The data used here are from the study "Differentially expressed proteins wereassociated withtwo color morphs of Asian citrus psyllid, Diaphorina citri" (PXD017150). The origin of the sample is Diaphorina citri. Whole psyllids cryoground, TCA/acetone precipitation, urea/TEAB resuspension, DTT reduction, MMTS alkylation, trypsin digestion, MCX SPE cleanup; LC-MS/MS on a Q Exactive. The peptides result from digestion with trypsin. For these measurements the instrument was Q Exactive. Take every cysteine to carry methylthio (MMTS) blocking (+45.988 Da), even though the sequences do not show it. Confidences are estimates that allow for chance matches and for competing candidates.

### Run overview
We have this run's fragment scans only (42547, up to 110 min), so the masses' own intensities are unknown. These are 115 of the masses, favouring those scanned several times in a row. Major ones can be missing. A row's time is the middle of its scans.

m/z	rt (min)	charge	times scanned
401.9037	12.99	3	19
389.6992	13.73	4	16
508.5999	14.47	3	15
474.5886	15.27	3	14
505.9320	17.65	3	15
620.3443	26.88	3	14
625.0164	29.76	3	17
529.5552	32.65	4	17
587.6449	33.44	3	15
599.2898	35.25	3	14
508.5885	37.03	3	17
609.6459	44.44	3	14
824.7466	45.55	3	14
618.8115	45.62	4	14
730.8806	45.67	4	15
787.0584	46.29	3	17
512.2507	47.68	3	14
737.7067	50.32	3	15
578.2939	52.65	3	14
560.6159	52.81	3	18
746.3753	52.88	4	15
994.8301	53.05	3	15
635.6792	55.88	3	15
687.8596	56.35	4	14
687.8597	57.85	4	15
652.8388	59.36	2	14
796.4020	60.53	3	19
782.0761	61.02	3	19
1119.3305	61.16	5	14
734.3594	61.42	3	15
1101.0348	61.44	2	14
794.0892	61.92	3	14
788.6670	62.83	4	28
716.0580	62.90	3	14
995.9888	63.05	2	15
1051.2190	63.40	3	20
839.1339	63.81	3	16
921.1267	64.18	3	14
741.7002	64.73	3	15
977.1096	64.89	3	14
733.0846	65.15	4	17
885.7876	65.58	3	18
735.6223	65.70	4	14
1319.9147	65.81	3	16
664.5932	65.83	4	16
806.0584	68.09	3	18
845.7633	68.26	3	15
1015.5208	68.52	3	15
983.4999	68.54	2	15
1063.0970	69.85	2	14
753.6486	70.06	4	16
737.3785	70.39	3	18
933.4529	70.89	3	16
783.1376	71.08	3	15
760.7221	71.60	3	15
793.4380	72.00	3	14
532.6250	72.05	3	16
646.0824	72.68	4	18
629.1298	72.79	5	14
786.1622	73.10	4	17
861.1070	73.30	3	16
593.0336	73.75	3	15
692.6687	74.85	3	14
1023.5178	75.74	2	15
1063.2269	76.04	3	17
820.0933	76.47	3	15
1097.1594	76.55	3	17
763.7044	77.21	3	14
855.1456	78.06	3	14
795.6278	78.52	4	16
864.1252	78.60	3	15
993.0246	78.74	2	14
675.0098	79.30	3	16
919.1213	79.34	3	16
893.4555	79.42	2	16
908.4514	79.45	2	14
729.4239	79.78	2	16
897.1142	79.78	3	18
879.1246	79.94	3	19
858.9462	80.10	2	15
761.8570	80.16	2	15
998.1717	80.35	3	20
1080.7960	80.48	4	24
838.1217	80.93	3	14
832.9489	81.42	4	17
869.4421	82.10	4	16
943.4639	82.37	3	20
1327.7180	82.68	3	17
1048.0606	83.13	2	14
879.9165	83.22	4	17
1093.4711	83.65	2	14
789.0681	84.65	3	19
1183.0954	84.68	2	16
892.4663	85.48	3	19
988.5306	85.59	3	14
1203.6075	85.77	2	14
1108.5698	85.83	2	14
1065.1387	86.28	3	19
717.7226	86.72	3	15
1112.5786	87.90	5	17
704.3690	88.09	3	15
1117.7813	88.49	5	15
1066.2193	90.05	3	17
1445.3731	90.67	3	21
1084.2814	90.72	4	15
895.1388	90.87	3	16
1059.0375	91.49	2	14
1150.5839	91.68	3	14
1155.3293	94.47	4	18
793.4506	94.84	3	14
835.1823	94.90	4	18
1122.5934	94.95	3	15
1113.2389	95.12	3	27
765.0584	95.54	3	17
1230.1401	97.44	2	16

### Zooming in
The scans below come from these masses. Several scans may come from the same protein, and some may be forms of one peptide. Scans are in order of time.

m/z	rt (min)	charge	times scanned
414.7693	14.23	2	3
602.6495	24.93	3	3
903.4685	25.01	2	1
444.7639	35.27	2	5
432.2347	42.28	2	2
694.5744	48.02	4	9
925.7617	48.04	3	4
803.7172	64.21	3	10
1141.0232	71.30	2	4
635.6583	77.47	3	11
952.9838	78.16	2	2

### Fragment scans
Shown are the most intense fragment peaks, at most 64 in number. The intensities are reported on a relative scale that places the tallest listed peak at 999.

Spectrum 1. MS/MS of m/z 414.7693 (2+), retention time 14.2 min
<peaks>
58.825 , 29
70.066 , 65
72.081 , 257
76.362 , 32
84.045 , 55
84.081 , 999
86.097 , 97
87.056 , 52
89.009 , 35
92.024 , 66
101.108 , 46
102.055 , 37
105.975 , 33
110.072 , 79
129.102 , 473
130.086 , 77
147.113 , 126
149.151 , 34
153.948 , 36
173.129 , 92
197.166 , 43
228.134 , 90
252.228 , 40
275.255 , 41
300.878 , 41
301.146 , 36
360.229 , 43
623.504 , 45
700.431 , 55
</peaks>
Leading candidate: KLNLNVK [0.35]
Assigned peaks: 147.113 (y_1), 360.229 (y_3), 700.431 (y_6), 129.102 (y_1-H2O), 130.086 (y_1-NH3), 101.108 (a_1), 72.081 (immonium V), 84.081 (immonium K-NH3), 86.097 (immonium L/I), 87.056 (immonium N)

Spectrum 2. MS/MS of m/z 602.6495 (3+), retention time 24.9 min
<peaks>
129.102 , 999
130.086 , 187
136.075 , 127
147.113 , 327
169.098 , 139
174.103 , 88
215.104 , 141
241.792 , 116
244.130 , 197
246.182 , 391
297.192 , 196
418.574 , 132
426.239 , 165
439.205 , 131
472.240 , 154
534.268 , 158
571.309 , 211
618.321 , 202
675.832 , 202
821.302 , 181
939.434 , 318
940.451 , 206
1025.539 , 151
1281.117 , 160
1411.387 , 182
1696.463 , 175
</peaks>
Leading candidate: VDKIDPAKETFNSDVK [0.90]
Assigned peaks: 147.113 (y_1), 246.182 (y_2), 939.434 (y_8), 534.268 (y_9++), 618.321 (y_11++), 675.832 (y_12++), 215.104 (b_2), 571.309 (b_5), 129.102 (y_1-H2O), 130.086 (y_1-NH3), 297.192 (internal PAK), 426.239 (internal PAKE), 472.240 (internal DKID)

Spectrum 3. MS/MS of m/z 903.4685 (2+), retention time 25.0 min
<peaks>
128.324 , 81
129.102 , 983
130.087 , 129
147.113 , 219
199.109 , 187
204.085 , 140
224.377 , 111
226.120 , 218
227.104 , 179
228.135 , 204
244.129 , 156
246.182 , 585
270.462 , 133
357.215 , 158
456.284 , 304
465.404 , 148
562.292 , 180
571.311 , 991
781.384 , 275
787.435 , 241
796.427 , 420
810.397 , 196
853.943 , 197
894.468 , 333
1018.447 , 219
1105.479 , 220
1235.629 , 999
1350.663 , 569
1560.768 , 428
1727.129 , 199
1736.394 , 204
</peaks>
Same neutral mass as scan 2, at another charge and at about the same time. Recurring here: that scan's b_5, y_1 and y_2.
Leading candidate: VDKIDPAKETFNSDVK [0.99]
Assigned peaks: 147.113 (y_1), 246.182 (y_2), 562.292 (y_5), 810.397 (y_7), 1235.629 (y_11), 1350.663 (y_12), 796.427 (y_14++), 853.943 (y_15++), 456.284 (b_4), 571.311 (b_5), 1560.768 (b_14), 129.102 (y_1-H2O), 130.087 (y_1-NH3), 894.468 (parent-H2O++), 244.129 (internal DK), 357.215 (internal DKI)

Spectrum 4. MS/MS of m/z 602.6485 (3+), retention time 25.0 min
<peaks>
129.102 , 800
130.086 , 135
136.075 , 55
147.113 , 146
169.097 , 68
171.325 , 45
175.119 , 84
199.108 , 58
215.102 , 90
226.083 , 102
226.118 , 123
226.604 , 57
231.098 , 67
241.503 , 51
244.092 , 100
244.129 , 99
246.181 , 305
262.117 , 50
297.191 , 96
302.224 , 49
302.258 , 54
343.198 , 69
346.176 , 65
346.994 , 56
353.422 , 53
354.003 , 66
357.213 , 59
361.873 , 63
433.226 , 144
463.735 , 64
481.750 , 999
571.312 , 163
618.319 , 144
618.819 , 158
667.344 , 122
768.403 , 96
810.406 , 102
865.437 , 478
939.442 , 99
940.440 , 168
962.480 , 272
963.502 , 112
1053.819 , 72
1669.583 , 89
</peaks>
Same neutral mass as scan 3, at another charge and at about the same time. Recurring here: scan 3's b_5, y_1, y_2 and y_7.
Leading candidate: VDKIDPAKETFNSDVK [0.90]
Assigned peaks: 147.113 (y_1), 246.181 (y_2), 810.406 (y_7), 939.442 (y_8), 618.319 (y_11++), 215.102 (b_2), 343.198 (b_3), 571.312 (b_5), 129.102 (y_1-H2O), 130.086 (y_1-NH3), 346.176 (y_6-H2O++), 297.191 (internal PAK), 357.213 (internal DKI), 618.819 (y_11++ iso1)

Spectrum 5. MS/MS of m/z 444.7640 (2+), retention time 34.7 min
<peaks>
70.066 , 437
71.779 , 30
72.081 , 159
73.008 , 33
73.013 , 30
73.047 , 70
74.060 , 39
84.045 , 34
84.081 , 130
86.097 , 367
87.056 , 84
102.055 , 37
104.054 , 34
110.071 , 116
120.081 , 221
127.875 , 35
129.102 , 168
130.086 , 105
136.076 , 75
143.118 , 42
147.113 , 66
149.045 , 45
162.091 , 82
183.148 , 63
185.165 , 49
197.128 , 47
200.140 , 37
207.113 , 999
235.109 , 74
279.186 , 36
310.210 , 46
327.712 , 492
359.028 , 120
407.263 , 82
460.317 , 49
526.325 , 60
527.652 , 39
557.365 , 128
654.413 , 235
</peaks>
Leading candidate: SFPPLVTK [0.95]
Assigned peaks: 147.113 (y_1), 460.317 (y_4), 557.365 (y_5), 279.186 (y_5++), 654.413 (y_6), 327.712 (y_6++), 235.109 (b_2), 129.102 (y_1-H2O), 130.086 (y_1-NH3), 207.113 (a_2), 310.210 (internal PLV), 407.263 (internal PPLV), 70.066 (immonium P), 72.081 (immonium V), 74.060 (immonium T), 84.081 (immonium K-NH3), 86.097 (immonium L/I), 120.081 (immonium F)

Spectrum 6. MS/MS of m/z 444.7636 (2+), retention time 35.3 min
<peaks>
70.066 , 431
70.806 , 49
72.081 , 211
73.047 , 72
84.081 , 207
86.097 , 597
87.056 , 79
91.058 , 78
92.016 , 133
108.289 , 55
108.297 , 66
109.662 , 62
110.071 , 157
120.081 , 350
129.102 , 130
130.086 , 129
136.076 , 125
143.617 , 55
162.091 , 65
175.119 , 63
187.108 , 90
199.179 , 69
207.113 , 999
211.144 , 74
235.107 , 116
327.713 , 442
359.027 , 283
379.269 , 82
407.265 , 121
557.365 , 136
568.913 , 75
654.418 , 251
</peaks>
The same precursor as scan 5. Recurring here: that scan's b_2, y_5, y_6 and y_6++.
Leading candidate: SFPPLVTK [0.80]
Assigned peaks: 557.365 (y_5), 654.418 (y_6), 327.713 (y_6++), 235.107 (b_2), 129.102 (y_1-H2O), 130.086 (y_1-NH3), 207.113 (a_2), 211.144 (internal PL), 407.265 (internal PPLV), 70.066 (immonium P), 72.081 (immonium V), 84.081 (immonium K-NH3), 86.097 (immonium L/I), 120.081 (immonium F)

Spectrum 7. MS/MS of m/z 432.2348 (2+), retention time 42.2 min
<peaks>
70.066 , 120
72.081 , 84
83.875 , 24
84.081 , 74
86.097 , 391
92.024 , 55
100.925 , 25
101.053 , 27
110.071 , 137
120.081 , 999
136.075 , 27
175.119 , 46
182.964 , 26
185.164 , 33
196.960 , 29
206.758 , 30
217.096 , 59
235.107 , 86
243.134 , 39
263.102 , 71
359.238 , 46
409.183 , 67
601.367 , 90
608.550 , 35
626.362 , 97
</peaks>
Leading candidate: FDLELAR [0.80]
Assigned peaks: 175.119 (y_1), 359.238 (y_3), 601.367 (y_5), 263.102 (b_2), 235.107 (a_2), 243.134 (internal LE), 86.097 (immonium L/I), 120.081 (immonium F)

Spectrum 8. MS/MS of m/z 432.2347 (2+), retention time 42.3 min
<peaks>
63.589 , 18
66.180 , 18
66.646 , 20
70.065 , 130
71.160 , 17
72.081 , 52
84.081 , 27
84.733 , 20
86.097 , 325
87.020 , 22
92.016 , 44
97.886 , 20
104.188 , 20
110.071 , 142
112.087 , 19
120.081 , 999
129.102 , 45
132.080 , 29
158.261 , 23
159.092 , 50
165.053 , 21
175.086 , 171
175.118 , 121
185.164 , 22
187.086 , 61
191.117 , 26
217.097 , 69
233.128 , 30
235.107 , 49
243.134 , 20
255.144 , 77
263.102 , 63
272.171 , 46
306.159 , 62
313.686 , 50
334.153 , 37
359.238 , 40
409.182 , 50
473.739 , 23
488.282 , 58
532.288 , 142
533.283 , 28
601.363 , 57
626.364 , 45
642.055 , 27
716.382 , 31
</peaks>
Leading candidate: FDLELAR [0.99]
Assigned peaks: 175.118 (y_1), 359.238 (y_3), 488.282 (y_4), 601.363 (y_5), 263.102 (b_2), 235.107 (a_2), 243.134 (internal LE), 86.097 (immonium L/I), 112.087 (immonium R-NH3), 120.081 (immonium F)

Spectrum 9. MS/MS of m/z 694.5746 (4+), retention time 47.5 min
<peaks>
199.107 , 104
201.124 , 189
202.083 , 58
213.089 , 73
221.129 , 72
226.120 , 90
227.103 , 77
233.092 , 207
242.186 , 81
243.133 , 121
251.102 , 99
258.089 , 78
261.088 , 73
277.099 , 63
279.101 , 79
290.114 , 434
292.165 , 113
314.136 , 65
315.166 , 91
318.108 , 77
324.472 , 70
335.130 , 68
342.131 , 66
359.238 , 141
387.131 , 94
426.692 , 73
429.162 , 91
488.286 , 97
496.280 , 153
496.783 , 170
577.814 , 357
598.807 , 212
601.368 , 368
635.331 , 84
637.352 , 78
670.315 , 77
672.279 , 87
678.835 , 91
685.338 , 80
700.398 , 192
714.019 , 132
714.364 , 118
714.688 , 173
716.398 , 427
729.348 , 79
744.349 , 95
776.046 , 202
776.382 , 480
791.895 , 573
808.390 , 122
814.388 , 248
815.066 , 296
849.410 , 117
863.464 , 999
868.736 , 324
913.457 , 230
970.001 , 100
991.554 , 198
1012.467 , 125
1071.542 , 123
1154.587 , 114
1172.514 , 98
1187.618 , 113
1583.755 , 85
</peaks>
Relative to scan 8, the neutral mass is about 1911.81 Da heavier. Recurring here: that scan's y_3, y_4 and y_5.
Leading candidate: GNYN(+0.98)GESNIKDPESDYKFDLELAR [0.65]; else GNYNGESN(+0.98)IKDPESDYKFDLELAR [0.10]; else GN(+0.98)YNGESNIKDPESDYKFDLELAR [0.10]
Assigned peaks (best match): 359.238 (y_3), 488.286 (y_4), 601.368 (y_5), 716.398 (y_6), 863.464 (y_7), 991.554 (y_8), 496.280 (y_8++), 577.814 (y_9++), 635.331 (y_10++), 678.835 (y_11++), 791.895 (y_13++), 849.410 (y_14++), 913.457 (y_15++), 970.001 (y_16++), 714.019 (y_18+++), 776.046 (y_20+++), 814.388 (y_21+++), 868.736 (y_22+++), 335.130 (b_3), 318.108 (b_3-NH3), 199.107 (internal PE-CO), 202.083 (internal SN), 213.089 (internal DP), 227.103 (internal PE), 242.186 (internal IK), 243.133 (internal LE), 251.102 (internal YN(+0.98)-CO), 279.101 (internal YN(+0.98)), 292.165 (internal YK), 314.136 (internal PES), 315.166 (internal SNI), 342.131 (internal DPE), 429.162 (internal DPES), 496.783 (y_8++ iso1), 776.382 (y_20+++ iso1)

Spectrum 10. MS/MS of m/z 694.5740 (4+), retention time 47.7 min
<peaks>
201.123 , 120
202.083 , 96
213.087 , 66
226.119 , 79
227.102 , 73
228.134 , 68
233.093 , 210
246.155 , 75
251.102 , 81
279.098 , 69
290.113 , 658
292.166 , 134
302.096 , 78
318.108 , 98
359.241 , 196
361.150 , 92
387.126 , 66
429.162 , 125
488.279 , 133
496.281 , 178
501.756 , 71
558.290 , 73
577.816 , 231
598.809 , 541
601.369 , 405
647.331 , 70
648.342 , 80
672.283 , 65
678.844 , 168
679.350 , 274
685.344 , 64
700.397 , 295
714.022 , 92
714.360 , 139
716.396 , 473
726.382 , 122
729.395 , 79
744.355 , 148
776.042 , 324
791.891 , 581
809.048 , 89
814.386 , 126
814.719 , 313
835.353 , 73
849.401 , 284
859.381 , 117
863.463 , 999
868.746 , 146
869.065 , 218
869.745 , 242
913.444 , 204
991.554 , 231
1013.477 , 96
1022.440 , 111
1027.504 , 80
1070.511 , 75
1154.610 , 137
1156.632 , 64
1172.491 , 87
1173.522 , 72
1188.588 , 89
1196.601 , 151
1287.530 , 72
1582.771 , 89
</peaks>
Leading candidate: GNYN(+0.98)GESNIKDPESDYKFDLELAR [0.40]; else GNYNGESN(+0.98)IKDPESDYKFDLELAR [0.35]; else GN(+0.98)YNGESNIKDPESDYKFDLELAR [0.15]
Assigned peaks (best match): 246.155 (y_2), 359.241 (y_3), 488.279 (y_4), 601.369 (y_5), 716.396 (y_6), 863.463 (y_7), 991.554 (y_8), 496.281 (y_8++), 1154.610 (y_9), 577.816 (y_9++), 678.844 (y_11++), 1582.771 (y_13), 791.891 (y_13++), 849.401 (y_14++), 913.444 (y_15++), 1070.511 (y_18++), 714.022 (y_18+++), 776.042 (y_20+++), 814.386 (y_21+++), 868.746 (y_22+++), 318.108 (b_3-NH3), 202.083 (internal SN), 213.087 (internal DP), 227.102 (internal PE), 228.134 (internal NI), 251.102 (internal YN(+0.98)-CO), 279.098 (internal YN(+0.98)), 292.166 (internal YK), 302.096 (internal N(+0.98)GE), 429.162 (internal DPES), 679.350 (y_11++ iso1), 714.360 (y_18+++ iso1), 814.719 (y_21+++ iso1)

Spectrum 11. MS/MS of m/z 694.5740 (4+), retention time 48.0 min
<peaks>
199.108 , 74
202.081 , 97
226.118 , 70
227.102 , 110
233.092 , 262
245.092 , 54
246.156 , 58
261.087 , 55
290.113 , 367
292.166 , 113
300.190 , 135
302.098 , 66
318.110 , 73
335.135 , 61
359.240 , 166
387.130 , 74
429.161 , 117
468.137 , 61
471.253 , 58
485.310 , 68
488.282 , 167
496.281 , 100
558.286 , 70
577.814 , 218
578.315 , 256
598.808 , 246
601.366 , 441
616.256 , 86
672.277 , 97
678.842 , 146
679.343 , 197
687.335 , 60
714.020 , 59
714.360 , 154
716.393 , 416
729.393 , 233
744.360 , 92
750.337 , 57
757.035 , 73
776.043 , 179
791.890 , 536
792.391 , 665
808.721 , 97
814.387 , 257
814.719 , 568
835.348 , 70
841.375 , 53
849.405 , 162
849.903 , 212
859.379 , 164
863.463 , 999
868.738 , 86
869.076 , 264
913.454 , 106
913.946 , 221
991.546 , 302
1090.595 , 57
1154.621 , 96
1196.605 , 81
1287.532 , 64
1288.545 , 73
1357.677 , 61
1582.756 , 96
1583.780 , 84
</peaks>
Against scan 8, the neutral mass is about 1911.81 Da heavier. Recurring here: that scan's y_3, y_4 and y_5.
Leading candidate: GNYN(+0.98)GESNIKDPESDYKFDLELAR [0.75]; else GNYNGESN(+0.98)IKDPESDYKFDLELAR [0.15]
Localization is not certain.
Assigned peaks (best match): 246.156 (y_2), 359.240 (y_3), 488.282 (y_4), 601.366 (y_5), 716.393 (y_6), 863.463 (y_7), 496.281 (y_8++), 1154.621 (y_9), 577.814 (y_9++), 678.842 (y_11++), 791.890 (y_13++), 849.405 (y_14++), 913.454 (y_15++), 714.020 (y_18+++), 757.035 (y_19+++), 776.043 (y_20+++), 814.387 (y_21+++), 868.738 (y_22+++), 335.135 (b_3), 471.253 (y_4-NH3), 318.110 (b_3-NH3), 199.108 (internal PE-CO), 202.081 (internal SN), 227.102 (internal PE), 292.166 (internal YK), 302.098 (internal N(+0.98)GE), 429.161 (internal DPES), 578.315 (y_9++ iso1), 679.343 (y_11++ iso1), 792.391 (y_13++ iso1), 814.719 (y_21+++ iso1), 849.903 (y_14++ iso1)

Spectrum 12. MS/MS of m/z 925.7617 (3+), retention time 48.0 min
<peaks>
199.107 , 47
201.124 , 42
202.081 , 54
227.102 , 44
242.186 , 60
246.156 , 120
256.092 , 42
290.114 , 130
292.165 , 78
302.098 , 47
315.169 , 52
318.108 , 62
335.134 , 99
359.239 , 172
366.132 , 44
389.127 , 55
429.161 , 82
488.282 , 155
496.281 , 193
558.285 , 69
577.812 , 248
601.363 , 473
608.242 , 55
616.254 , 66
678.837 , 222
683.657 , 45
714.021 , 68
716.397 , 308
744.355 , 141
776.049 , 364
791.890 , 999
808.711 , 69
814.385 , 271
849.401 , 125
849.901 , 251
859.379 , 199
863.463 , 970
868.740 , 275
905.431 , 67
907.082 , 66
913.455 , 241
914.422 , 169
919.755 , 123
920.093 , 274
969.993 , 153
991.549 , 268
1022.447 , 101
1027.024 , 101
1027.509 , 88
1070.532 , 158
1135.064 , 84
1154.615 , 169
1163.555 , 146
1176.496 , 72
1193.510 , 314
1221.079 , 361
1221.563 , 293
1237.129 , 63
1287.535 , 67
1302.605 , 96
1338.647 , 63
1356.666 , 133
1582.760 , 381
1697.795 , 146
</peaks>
Compared with scan 8, this peptide measures about 1911.81 Da heavier. Shared peaks include that scan's y_3, y_4 and y_5.
Leading candidate: GNYN(+0.98)GESNIKDPESDYKFDLELAR [0.90]
Assigned peaks: 246.156 (y_2), 359.239 (y_3), 488.282 (y_4), 601.363 (y_5), 716.397 (y_6), 863.463 (y_7), 991.549 (y_8), 496.281 (y_8++), 1154.615 (y_9), 577.812 (y_9++), 1356.666 (y_11), 678.837 (y_11++), 1582.760 (y_13), 791.890 (y_13++), 1697.795 (y_14), 849.401 (y_14++), 913.455 (y_15++), 969.993 (y_16++), 1027.024 (y_17++), 1070.532 (y_18++), 1135.064 (y_19++), 1163.555 (y_20++), 1221.079 (y_21++), 814.385 (y_21+++), 1302.605 (y_22++), 868.740 (y_22+++), 335.134 (b_3), 1193.510 (b_11), 1338.647 (y_11-H2O), 318.108 (b_3-NH3), 1176.496 (b_11-NH3), 919.755 (parent-H2O+++), 920.093 (parent-NH3+++), 199.107 (internal PE-CO), 202.081 (internal SN), 227.102 (internal PE), 242.186 (internal IK), 292.165 (internal YK), 302.098 (internal N(+0.98)GE), 366.132 (internal SDY), 389.127 (internal N(+0.98)GES), 429.161 (internal DPES), 849.901 (y_14++ iso1)

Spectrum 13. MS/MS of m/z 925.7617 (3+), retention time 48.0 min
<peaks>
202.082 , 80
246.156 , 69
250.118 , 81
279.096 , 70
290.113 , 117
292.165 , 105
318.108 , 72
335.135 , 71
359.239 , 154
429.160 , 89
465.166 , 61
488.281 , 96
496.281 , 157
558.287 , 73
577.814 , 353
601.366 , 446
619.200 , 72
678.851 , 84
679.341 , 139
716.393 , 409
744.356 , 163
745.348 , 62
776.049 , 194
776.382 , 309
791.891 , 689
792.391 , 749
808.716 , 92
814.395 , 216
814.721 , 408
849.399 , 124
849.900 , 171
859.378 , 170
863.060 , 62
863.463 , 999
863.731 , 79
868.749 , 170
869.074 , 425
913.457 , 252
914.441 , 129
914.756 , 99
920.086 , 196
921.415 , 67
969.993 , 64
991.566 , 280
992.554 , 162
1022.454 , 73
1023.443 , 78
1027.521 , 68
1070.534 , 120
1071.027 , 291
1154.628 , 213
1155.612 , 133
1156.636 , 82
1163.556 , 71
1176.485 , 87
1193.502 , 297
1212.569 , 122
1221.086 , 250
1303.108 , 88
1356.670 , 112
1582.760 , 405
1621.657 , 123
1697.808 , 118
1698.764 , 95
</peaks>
The same precursor as scan 12 and at about the same time. Recurring here: scan 12's y_13++, y_14, y_14++, y_15++, y_16++, y_18++, y_20++ and y_21++.
Leading candidate: GNYN(+0.98)GESNIKDPESDYKFDLELAR [0.95]
Assigned peaks: 246.156 (y_2), 359.239 (y_3), 488.281 (y_4), 601.366 (y_5), 716.393 (y_6), 863.463 (y_7), 991.566 (y_8), 496.281 (y_8++), 1154.628 (y_9), 577.814 (y_9++), 1356.670 (y_11), 678.851 (y_11++), 1582.760 (y_13), 791.891 (y_13++), 1697.808 (y_14), 849.399 (y_14++), 913.457 (y_15++), 969.993 (y_16++), 1070.534 (y_18++), 1163.556 (y_20++), 1221.086 (y_21++), 335.135 (b_3), 1193.502 (b_11), 1621.657 (b_15), 1212.569 (y_21-NH3++), 318.108 (b_3-NH3), 619.200 (b_6-NH3), 1176.485 (b_11-NH3), 920.086 (parent-NH3+++), 202.082 (internal SN), 279.096 (internal YN(+0.98)), 292.165 (internal YK), 429.160 (internal DPES), 792.391 (y_13++ iso1), 849.900 (y_14++ iso1), 1071.027 (y_18++ iso1)

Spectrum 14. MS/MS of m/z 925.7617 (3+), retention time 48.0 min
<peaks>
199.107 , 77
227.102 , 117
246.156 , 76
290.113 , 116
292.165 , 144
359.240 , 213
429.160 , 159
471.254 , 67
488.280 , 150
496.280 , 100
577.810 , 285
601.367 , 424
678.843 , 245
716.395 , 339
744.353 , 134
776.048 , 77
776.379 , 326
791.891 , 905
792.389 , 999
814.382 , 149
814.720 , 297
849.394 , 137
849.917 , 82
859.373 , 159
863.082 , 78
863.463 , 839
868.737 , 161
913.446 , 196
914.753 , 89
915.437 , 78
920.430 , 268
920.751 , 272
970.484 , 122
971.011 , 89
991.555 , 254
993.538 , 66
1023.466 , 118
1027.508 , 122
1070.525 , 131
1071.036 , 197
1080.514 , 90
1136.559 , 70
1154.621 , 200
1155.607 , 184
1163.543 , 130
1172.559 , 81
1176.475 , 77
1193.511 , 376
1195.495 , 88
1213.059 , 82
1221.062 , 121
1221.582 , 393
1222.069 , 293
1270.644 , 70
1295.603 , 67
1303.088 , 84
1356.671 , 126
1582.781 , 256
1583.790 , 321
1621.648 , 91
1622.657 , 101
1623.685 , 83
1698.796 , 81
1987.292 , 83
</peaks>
Same precursor as scan 12 and at about the same time. Recurring here: scan 12's y_13++, y_14++, y_15++, y_18++, y_20++, y_21++, y_21+++ and y_22+++.
Leading candidate: GNYN(+0.98)GESNIKDPESDYKFDLELAR [0.70]; else GNYNGESN(+0.98)IKDPESDYKFDLELAR [0.10]
Localization is not certain.
Assigned peaks (best match): 246.156 (y_2), 359.240 (y_3), 488.280 (y_4), 601.367 (y_5), 716.395 (y_6), 863.463 (y_7), 991.555 (y_8), 496.280 (y_8++), 1154.621 (y_9), 577.810 (y_9++), 1356.671 (y_11), 678.843 (y_11++), 1582.781 (y_13), 791.891 (y_13++), 849.394 (y_14++), 913.446 (y_15++), 1070.525 (y_18++), 1163.543 (y_20++), 1221.062 (y_21++), 814.382 (y_21+++), 868.737 (y_22+++), 1193.511 (b_11), 1621.648 (b_15), 471.254 (y_4-NH3), 1176.475 (b_11-NH3), 199.107 (internal PE-CO), 227.102 (internal PE), 292.165 (internal YK), 429.160 (internal DPES), 792.389 (y_13++ iso1), 814.720 (y_21+++ iso1), 1071.036 (y_18++ iso1), 1583.790 (y_13 iso1), 1622.657 (b_15 iso1)

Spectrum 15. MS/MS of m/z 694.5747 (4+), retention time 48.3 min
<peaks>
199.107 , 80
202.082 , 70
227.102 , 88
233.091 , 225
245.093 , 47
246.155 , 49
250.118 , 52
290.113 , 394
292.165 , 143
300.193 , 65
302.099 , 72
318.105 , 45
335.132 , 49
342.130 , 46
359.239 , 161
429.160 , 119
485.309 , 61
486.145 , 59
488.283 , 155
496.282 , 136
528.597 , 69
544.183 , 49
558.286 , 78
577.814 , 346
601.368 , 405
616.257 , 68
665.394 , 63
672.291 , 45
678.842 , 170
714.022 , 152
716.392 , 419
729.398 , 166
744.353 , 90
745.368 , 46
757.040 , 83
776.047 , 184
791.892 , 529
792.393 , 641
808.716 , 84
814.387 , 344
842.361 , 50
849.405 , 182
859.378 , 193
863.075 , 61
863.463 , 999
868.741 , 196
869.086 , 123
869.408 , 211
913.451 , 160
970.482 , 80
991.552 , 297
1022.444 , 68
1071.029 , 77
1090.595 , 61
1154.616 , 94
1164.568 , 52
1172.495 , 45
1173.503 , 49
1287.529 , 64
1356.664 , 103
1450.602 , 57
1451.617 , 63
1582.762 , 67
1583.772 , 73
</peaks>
Same neutral mass as scan 12, at another charge and at about the same time. The peaks in common include that scan's y_11, y_11++, y_13, y_13++, y_14++, y_15++, y_21+++ and y_22+++.
Leading candidate: GNYN(+0.98)GESNIKDPESDYKFDLELAR [0.50]; else GNYNGESN(+0.98)IKDPESDYKFDLELAR [0.35]
Localization is not certain.
Assigned peaks (best match): 246.155 (y_2), 359.239 (y_3), 488.283 (y_4), 601.368 (y_5), 716.392 (y_6), 863.463 (y_7), 991.552 (y_8), 496.282 (y_8++), 1154.616 (y_9), 577.814 (y_9++), 1356.664 (y_11), 678.842 (y_11++), 1582.762 (y_13), 791.892 (y_13++), 849.405 (y_14++), 913.451 (y_15++), 714.022 (y_18+++), 757.040 (y_19+++), 776.047 (y_20+++), 814.387 (y_21+++), 868.741 (y_22+++), 335.132 (b_3), 318.105 (b_3-NH3), 199.107 (internal PE-CO), 202.082 (internal SN), 227.102 (internal PE), 292.165 (internal YK), 302.099 (internal N(+0.98)GE), 342.130 (internal DPE), 429.160 (internal DPES), 792.393 (y_13++ iso1), 1583.772 (y_13 iso1)

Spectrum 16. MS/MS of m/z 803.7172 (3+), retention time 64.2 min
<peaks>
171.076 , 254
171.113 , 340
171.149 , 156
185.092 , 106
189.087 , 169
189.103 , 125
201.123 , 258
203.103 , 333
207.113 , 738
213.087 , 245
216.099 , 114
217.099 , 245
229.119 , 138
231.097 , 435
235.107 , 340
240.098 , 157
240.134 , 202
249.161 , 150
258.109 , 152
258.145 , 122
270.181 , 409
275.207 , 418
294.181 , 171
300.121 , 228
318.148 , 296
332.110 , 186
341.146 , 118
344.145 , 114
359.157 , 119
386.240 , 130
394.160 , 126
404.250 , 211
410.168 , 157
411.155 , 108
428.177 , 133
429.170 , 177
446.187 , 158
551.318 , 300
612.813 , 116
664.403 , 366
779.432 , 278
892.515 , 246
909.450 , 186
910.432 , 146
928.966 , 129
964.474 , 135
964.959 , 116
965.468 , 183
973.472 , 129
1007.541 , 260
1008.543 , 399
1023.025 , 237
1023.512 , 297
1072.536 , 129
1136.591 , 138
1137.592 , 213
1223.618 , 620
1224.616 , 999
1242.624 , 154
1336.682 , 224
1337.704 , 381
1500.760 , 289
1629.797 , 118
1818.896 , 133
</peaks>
Leading candidate: FSTEQSTEYLSEDLDLFEKK [0.99]
Assigned peaks: 275.207 (y_2), 404.250 (y_3), 551.318 (y_4), 664.403 (y_5), 779.432 (y_6), 892.515 (y_7), 1007.541 (y_8), 1136.591 (y_9), 1223.618 (y_10), 235.107 (b_2), 386.240 (y_3-H2O), 217.099 (b_2-H2O), 318.148 (b_3-H2O), 207.113 (a_2), 332.110 (internal SED), 341.146 (internal TEQ-H2O), 344.145 (internal DLD), 359.157 (internal TEQ), 394.160 (internal TEY), 446.187 (internal STEQ)

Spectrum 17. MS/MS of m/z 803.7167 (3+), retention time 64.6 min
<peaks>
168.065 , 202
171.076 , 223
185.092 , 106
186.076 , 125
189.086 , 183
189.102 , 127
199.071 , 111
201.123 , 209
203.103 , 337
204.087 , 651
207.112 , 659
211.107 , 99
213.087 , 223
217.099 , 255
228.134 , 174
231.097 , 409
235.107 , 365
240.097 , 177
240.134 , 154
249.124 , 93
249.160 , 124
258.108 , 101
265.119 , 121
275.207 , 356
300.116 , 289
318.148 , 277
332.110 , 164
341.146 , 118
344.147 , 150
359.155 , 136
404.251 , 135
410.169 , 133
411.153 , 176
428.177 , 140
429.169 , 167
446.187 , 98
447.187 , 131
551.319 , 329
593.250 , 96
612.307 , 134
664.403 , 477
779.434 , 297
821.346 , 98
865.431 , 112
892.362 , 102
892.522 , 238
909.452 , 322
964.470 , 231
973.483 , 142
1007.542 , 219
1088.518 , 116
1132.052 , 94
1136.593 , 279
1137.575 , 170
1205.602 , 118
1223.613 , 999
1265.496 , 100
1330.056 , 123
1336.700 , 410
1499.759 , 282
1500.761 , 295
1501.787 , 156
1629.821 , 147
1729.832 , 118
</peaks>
Same precursor as scan 16 and at about the same time. Recurring here: scan 16's y_3, y_4, y_5, y_6, y_7, y_8, y_9 and y_10.
Leading candidate: FSTEQSTEYLSEDLDLFEKK [0.99]
Assigned peaks: 275.207 (y_2), 404.251 (y_3), 551.319 (y_4), 664.403 (y_5), 779.434 (y_6), 892.522 (y_7), 1007.542 (y_8), 1136.593 (y_9), 1223.613 (y_10), 612.307 (y_10++), 1336.700 (y_11), 1499.759 (y_12), 1729.832 (y_14), 865.431 (y_14++), 235.107 (b_2), 593.250 (b_5), 1205.602 (y_10-H2O), 964.470 (y_16-NH3++), 217.099 (b_2-H2O), 318.148 (b_3-H2O), 447.187 (b_4-H2O), 892.362 (b_8-H2O), 207.112 (a_2), 171.076 (internal ST-H2O), 189.086 (internal ST), 201.123 (internal LS), 203.103 (internal TE-CO), 213.087 (internal TE-H2O), 231.097 (internal TE), 240.097 (internal EQ-H2O), 258.108 (internal EQ), 332.110 (internal SED), 341.146 (internal TEQ-H2O), 344.147 (internal DLD), 359.155 (internal TEQ), 446.187 (internal STEQ), 1500.761 (y_12 iso1)

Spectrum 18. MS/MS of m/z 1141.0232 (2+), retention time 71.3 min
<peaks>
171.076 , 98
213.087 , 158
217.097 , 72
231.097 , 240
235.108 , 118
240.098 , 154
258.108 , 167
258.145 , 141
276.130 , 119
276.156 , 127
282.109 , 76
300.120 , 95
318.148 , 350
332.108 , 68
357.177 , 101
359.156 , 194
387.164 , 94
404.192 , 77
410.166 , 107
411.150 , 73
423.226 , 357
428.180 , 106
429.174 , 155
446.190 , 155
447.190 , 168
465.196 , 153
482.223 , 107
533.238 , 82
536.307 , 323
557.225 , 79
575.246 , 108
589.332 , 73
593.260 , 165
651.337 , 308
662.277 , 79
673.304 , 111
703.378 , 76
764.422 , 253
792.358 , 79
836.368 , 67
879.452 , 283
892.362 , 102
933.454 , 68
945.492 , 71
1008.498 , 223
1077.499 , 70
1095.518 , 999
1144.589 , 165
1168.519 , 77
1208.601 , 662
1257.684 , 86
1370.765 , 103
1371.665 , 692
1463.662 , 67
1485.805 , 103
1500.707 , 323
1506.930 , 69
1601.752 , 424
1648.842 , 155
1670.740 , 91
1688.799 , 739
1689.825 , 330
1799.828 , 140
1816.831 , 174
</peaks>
Against scan 17, this peptide measures about 128.10 Da lighter. The peaks in common include scan 17's b_2 and b_5. Shifted by that mass: that scan's y_3 to 276.156 (y_2 here), y_4 to 423.226 (y_3 here), y_5 to 536.307 (y_4 here), y_6 to 651.337 (y_5 here), y_7 to 764.422 (y_6 here).
Leading candidate: FSTEQSTEYLSEDLDLFEK [0.99]
Assigned peaks: 276.156 (y_2), 423.226 (y_3), 536.307 (y_4), 651.337 (y_5), 764.422 (y_6), 879.452 (y_7), 1008.498 (y_8), 1095.518 (y_9), 1208.601 (y_10), 1371.665 (y_11), 1500.707 (y_12), 1601.752 (y_13), 1688.799 (y_14), 1816.831 (y_15), 235.108 (b_2), 465.196 (b_4), 593.260 (b_5), 258.145 (y_2-H2O), 1077.499 (y_9-H2O), 1799.828 (y_15-NH3), 217.097 (b_2-H2O), 318.148 (b_3-H2O), 447.190 (b_4-H2O), 575.246 (b_5-H2O), 662.277 (b_6-H2O), 892.362 (b_8-H2O), 1168.519 (b_10-H2O), 213.087 (internal TE-H2O), 231.097 (internal TE), 240.098 (internal EQ-H2O), 258.108 (internal EQ), 332.108 (internal SED), 359.156 (internal TEQ), 446.190 (internal STEQ)

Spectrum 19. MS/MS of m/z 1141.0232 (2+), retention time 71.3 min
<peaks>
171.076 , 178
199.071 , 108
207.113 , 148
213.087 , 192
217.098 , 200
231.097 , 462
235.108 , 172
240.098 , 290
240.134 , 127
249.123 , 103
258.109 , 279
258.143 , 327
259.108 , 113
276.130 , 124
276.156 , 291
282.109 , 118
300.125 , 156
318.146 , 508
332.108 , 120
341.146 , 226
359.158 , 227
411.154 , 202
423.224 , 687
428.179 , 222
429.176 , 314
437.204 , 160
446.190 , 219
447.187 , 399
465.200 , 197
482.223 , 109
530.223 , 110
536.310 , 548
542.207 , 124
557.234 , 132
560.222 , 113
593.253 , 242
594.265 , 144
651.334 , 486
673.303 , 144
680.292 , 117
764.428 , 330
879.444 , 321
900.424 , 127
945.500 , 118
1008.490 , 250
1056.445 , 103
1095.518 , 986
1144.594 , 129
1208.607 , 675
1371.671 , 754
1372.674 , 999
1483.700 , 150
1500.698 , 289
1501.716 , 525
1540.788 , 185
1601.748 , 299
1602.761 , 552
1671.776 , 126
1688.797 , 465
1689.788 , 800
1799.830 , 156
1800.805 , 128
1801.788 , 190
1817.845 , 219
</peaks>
Same precursor as scan 18 and at about the same time. Shared peaks include that scan's y_7, y_8, y_9, y_10, y_11, y_12, y_13 and y_14.
Leading candidate: FSTEQSTEYLSEDLDLFEK [0.99]
Assigned peaks: 276.156 (y_2), 423.224 (y_3), 536.310 (y_4), 651.334 (y_5), 764.428 (y_6), 879.444 (y_7), 1008.490 (y_8), 1095.518 (y_9), 1208.607 (y_10), 1371.671 (y_11), 1500.698 (y_12), 1601.748 (y_13), 1688.797 (y_14), 235.108 (b_2), 465.200 (b_4), 593.253 (b_5), 680.292 (b_6), 258.143 (y_2-H2O), 1483.700 (y_12-NH3), 1671.776 (y_14-NH3), 1799.830 (y_15-NH3), 900.424 (y_15-NH3++), 217.098 (b_2-H2O), 318.146 (b_3-H2O), 447.187 (b_4-H2O), 207.113 (a_2), 437.204 (a_4), 213.087 (internal TE-H2O), 231.097 (internal TE), 240.098 (internal EQ-H2O), 258.109 (internal EQ), 332.108 (internal SED), 341.146 (internal TEQ-H2O), 359.158 (internal TEQ), 446.190 (internal STEQ), 1372.674 (y_11 iso1), 1602.761 (y_13 iso1), 1689.788 (y_14 iso1)

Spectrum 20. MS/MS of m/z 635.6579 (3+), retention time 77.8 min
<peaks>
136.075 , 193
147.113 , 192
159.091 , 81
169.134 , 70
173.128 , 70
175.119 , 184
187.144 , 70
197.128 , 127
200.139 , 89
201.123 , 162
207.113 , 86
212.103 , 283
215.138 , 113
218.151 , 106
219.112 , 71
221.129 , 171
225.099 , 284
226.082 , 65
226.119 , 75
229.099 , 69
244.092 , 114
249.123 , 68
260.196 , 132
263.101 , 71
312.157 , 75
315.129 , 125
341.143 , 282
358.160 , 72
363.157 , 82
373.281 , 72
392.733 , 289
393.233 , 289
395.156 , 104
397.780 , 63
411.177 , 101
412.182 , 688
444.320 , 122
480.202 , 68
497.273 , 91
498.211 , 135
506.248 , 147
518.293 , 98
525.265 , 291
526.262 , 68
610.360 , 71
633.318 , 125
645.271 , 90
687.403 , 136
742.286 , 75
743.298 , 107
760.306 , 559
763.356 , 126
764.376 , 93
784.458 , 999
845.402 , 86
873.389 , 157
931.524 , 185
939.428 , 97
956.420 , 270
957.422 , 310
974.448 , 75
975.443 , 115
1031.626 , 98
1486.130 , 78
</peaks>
Leading candidate: HSWSFDLTFPNEAILK [0.99]
Assigned peaks: 147.113 (y_1), 260.196 (y_2), 373.281 (y_3), 187.144 (y_3++), 444.320 (y_4), 687.403 (y_6), 784.458 (y_7), 392.733 (y_7++), 931.524 (y_8), 225.099 (b_2), 411.177 (b_3), 498.211 (b_4), 645.271 (b_5), 760.306 (b_6), 873.389 (b_7), 974.448 (b_8), 480.202 (b_4-H2O), 742.286 (b_6-H2O), 956.420 (b_8-H2O), 197.128 (internal LT-H2O), 212.103 (internal PN), 215.138 (internal LT), 221.129 (internal TF-CO), 226.082 (internal NE-H2O), 244.092 (internal NE), 249.123 (internal TF), 263.101 (internal FD), 315.129 (internal NEA), 341.143 (internal PNE), 412.182 (internal PNEA), 525.265 (internal PNEAI), 159.091 (immonium W), 393.233 (y_7++ iso1), 957.422 (b_8-H2O iso1)

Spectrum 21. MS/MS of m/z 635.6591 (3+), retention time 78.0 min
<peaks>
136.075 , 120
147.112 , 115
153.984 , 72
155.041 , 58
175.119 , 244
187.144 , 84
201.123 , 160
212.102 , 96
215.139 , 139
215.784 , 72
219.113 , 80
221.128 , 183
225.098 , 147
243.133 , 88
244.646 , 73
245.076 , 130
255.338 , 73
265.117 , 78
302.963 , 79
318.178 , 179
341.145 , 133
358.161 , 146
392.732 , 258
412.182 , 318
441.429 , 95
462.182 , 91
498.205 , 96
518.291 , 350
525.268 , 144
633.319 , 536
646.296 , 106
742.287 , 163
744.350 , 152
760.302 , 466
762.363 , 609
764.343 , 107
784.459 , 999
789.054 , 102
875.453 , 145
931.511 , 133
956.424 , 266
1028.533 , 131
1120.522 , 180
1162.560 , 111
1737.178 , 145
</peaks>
The same precursor as scan 20 and at about the same time. Shared peaks include that scan's b_2, b_4, b_6, y_1, y_3++, y_7, y_7++ and y_8.
Leading candidate: HSWSFDLTFPNEAILK [0.90]
Assigned peaks: 147.112 (y_1), 187.144 (y_3++), 784.459 (y_7), 392.732 (y_7++), 931.511 (y_8), 225.098 (b_2), 498.205 (b_4), 760.302 (b_6), 875.453 (y_15-H2O++), 742.287 (b_6-H2O), 956.424 (b_8-H2O), 341.145 (internal PNE), 412.182 (internal PNEA), 525.268 (internal PNEAI)

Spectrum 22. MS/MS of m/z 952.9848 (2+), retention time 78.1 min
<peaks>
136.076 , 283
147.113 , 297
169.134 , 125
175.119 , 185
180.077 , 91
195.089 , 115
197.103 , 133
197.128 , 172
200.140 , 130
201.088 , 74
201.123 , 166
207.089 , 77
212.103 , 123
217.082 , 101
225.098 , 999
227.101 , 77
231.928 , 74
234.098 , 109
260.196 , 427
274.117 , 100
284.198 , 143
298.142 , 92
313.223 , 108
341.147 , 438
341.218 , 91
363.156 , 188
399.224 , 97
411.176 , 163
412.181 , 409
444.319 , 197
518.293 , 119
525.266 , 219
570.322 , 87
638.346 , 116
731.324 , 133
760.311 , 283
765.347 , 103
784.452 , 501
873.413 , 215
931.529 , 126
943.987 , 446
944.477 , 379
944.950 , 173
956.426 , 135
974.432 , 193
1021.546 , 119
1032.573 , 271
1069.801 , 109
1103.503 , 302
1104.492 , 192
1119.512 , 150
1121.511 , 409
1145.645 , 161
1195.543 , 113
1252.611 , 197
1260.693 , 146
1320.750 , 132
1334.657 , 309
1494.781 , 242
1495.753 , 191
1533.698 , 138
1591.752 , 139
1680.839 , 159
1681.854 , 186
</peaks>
Same neutral mass as scan 21, at another charge and at about the same time. Recurring here: that scan's b_2, b_6, y_1, y_7 and y_8.
Leading candidate: HSWSFDLTFPNEAILK [0.99]
Assigned peaks: 147.113 (y_1), 260.196 (y_2), 444.319 (y_4), 784.452 (y_7), 931.529 (y_8), 1032.573 (y_9), 1145.645 (y_10), 1260.693 (y_11), 1494.781 (y_13), 1680.839 (y_14), 225.098 (b_2), 411.176 (b_3), 760.311 (b_6), 974.432 (b_8), 1121.511 (b_9), 731.324 (b_12++), 207.089 (b_2-H2O), 956.426 (b_8-H2O), 1103.503 (b_9-H2O), 197.103 (a_2), 943.987 (parent-H2O++), 944.477 (parent-NH3++), 201.088 (internal EA), 212.103 (internal PN), 274.117 (internal SW), 341.147 (internal PNE), 412.181 (internal PNEA), 525.266 (internal PNEAI), 638.346 (internal PNEAIL), 1681.854 (y_14 iso1)

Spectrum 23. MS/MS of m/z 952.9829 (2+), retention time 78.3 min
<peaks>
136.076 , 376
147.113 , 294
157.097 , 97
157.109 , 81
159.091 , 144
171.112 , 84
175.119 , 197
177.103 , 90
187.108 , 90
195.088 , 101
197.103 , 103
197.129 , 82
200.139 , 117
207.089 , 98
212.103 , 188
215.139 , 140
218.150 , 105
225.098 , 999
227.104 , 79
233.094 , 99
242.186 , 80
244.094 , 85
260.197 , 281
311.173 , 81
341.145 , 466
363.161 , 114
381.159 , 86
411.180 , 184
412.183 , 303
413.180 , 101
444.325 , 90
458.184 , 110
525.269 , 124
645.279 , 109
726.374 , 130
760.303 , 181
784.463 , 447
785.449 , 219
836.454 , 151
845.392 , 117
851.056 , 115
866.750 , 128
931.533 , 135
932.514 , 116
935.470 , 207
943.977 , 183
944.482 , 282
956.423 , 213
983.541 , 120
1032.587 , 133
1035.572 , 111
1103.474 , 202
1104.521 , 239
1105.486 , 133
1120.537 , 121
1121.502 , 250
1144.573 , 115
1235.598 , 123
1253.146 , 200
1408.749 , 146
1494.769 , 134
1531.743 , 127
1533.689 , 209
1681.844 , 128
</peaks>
Same neutral mass as scan 20, at another charge and at about the same time. Recurring here: scan 20's b_3, b_5, b_6, y_1, y_2, y_4, y_7 and y_8.
Leading candidate: HSWSFDLTFPNEAILK [0.99]
Assigned peaks: 147.113 (y_1), 260.197 (y_2), 444.325 (y_4), 784.463 (y_7), 931.533 (y_8), 1032.587 (y_9), 1494.769 (y_13), 225.098 (b_2), 411.180 (b_3), 645.279 (b_5), 760.303 (b_6), 1121.502 (b_9), 242.186 (y_2-H2O), 207.089 (b_2-H2O), 956.423 (b_8-H2O), 1103.474 (b_9-H2O), 197.103 (a_2), 943.977 (parent-H2O++), 944.482 (parent-NH3++), 197.129 (internal LT-H2O), 212.103 (internal PN), 215.139 (internal LT), 244.094 (internal NE), 341.145 (internal PNE), 412.183 (internal PNEA), 525.269 (internal PNEAI), 159.091 (immonium W)

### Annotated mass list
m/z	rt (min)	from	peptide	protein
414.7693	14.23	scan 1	KLNLNVK (only a guess)	LOW QUALITY PROTEIN: apolipophorins-like (A0A3Q0IJI9), if the peptide is right
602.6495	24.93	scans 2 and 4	VDKIDPAKETFNSDVK	LOW QUALITY PROTEIN: apolipophorins-like (A0A3Q0IJI9)
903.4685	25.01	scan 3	VDKIDPAKETFNSDVK	LOW QUALITY PROTEIN: apolipophorins-like (A0A3Q0IJI9)
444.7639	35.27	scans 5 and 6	SFPPLVTK	LOW QUALITY PROTEIN: apolipophorins-like (A0A3Q0IJI9)
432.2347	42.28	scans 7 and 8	FDLELAR	LOW QUALITY PROTEIN: apolipophorins-like (A0A3Q0IJI9)
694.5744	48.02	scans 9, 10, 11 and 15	GNYN(+0.98)GESNIKDPESDYKFDLELAR (site uncertain)	LOW QUALITY PROTEIN: apolipophorins-like (A0A3Q0IJI9)
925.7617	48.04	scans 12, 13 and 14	GNYN(+0.98)GESNIKDPESDYKFDLELAR	LOW QUALITY PROTEIN: apolipophorins-like (A0A3Q0IJI9)
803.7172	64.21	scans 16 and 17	FSTEQSTEYLSEDLDLFEKK	LOW QUALITY PROTEIN: apolipophorins-like (A0A3Q0IJI9)
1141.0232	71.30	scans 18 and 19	FSTEQSTEYLSEDLDLFEK	LOW QUALITY PROTEIN: apolipophorins-like (A0A3Q0IJI9)
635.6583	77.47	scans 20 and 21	HSWSFDLTFPNEAILK	LOW QUALITY PROTEIN: apolipophorins-like (A0A3Q0IJI9)
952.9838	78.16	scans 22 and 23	HSWSFDLTFPNEAILK	LOW QUALITY PROTEIN: apolipophorins-like (A0A3Q0IJI9)

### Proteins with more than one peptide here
- Scans 2, 3, 4, 5, 8, 9, 10, 11, 12, 13, 15, 16, 17, 18, 19, 20, 21, 22 and 23: 7 peptides of LOW QUALITY PROTEIN: apolipophorins-like (LOC103505251, A0A3Q0IJI9). These scans cover residues 1207-1246, 1267-1282 and 1328-1355 of its 3116 residues. Scans 1, 6, 7 and 14 may belong here too.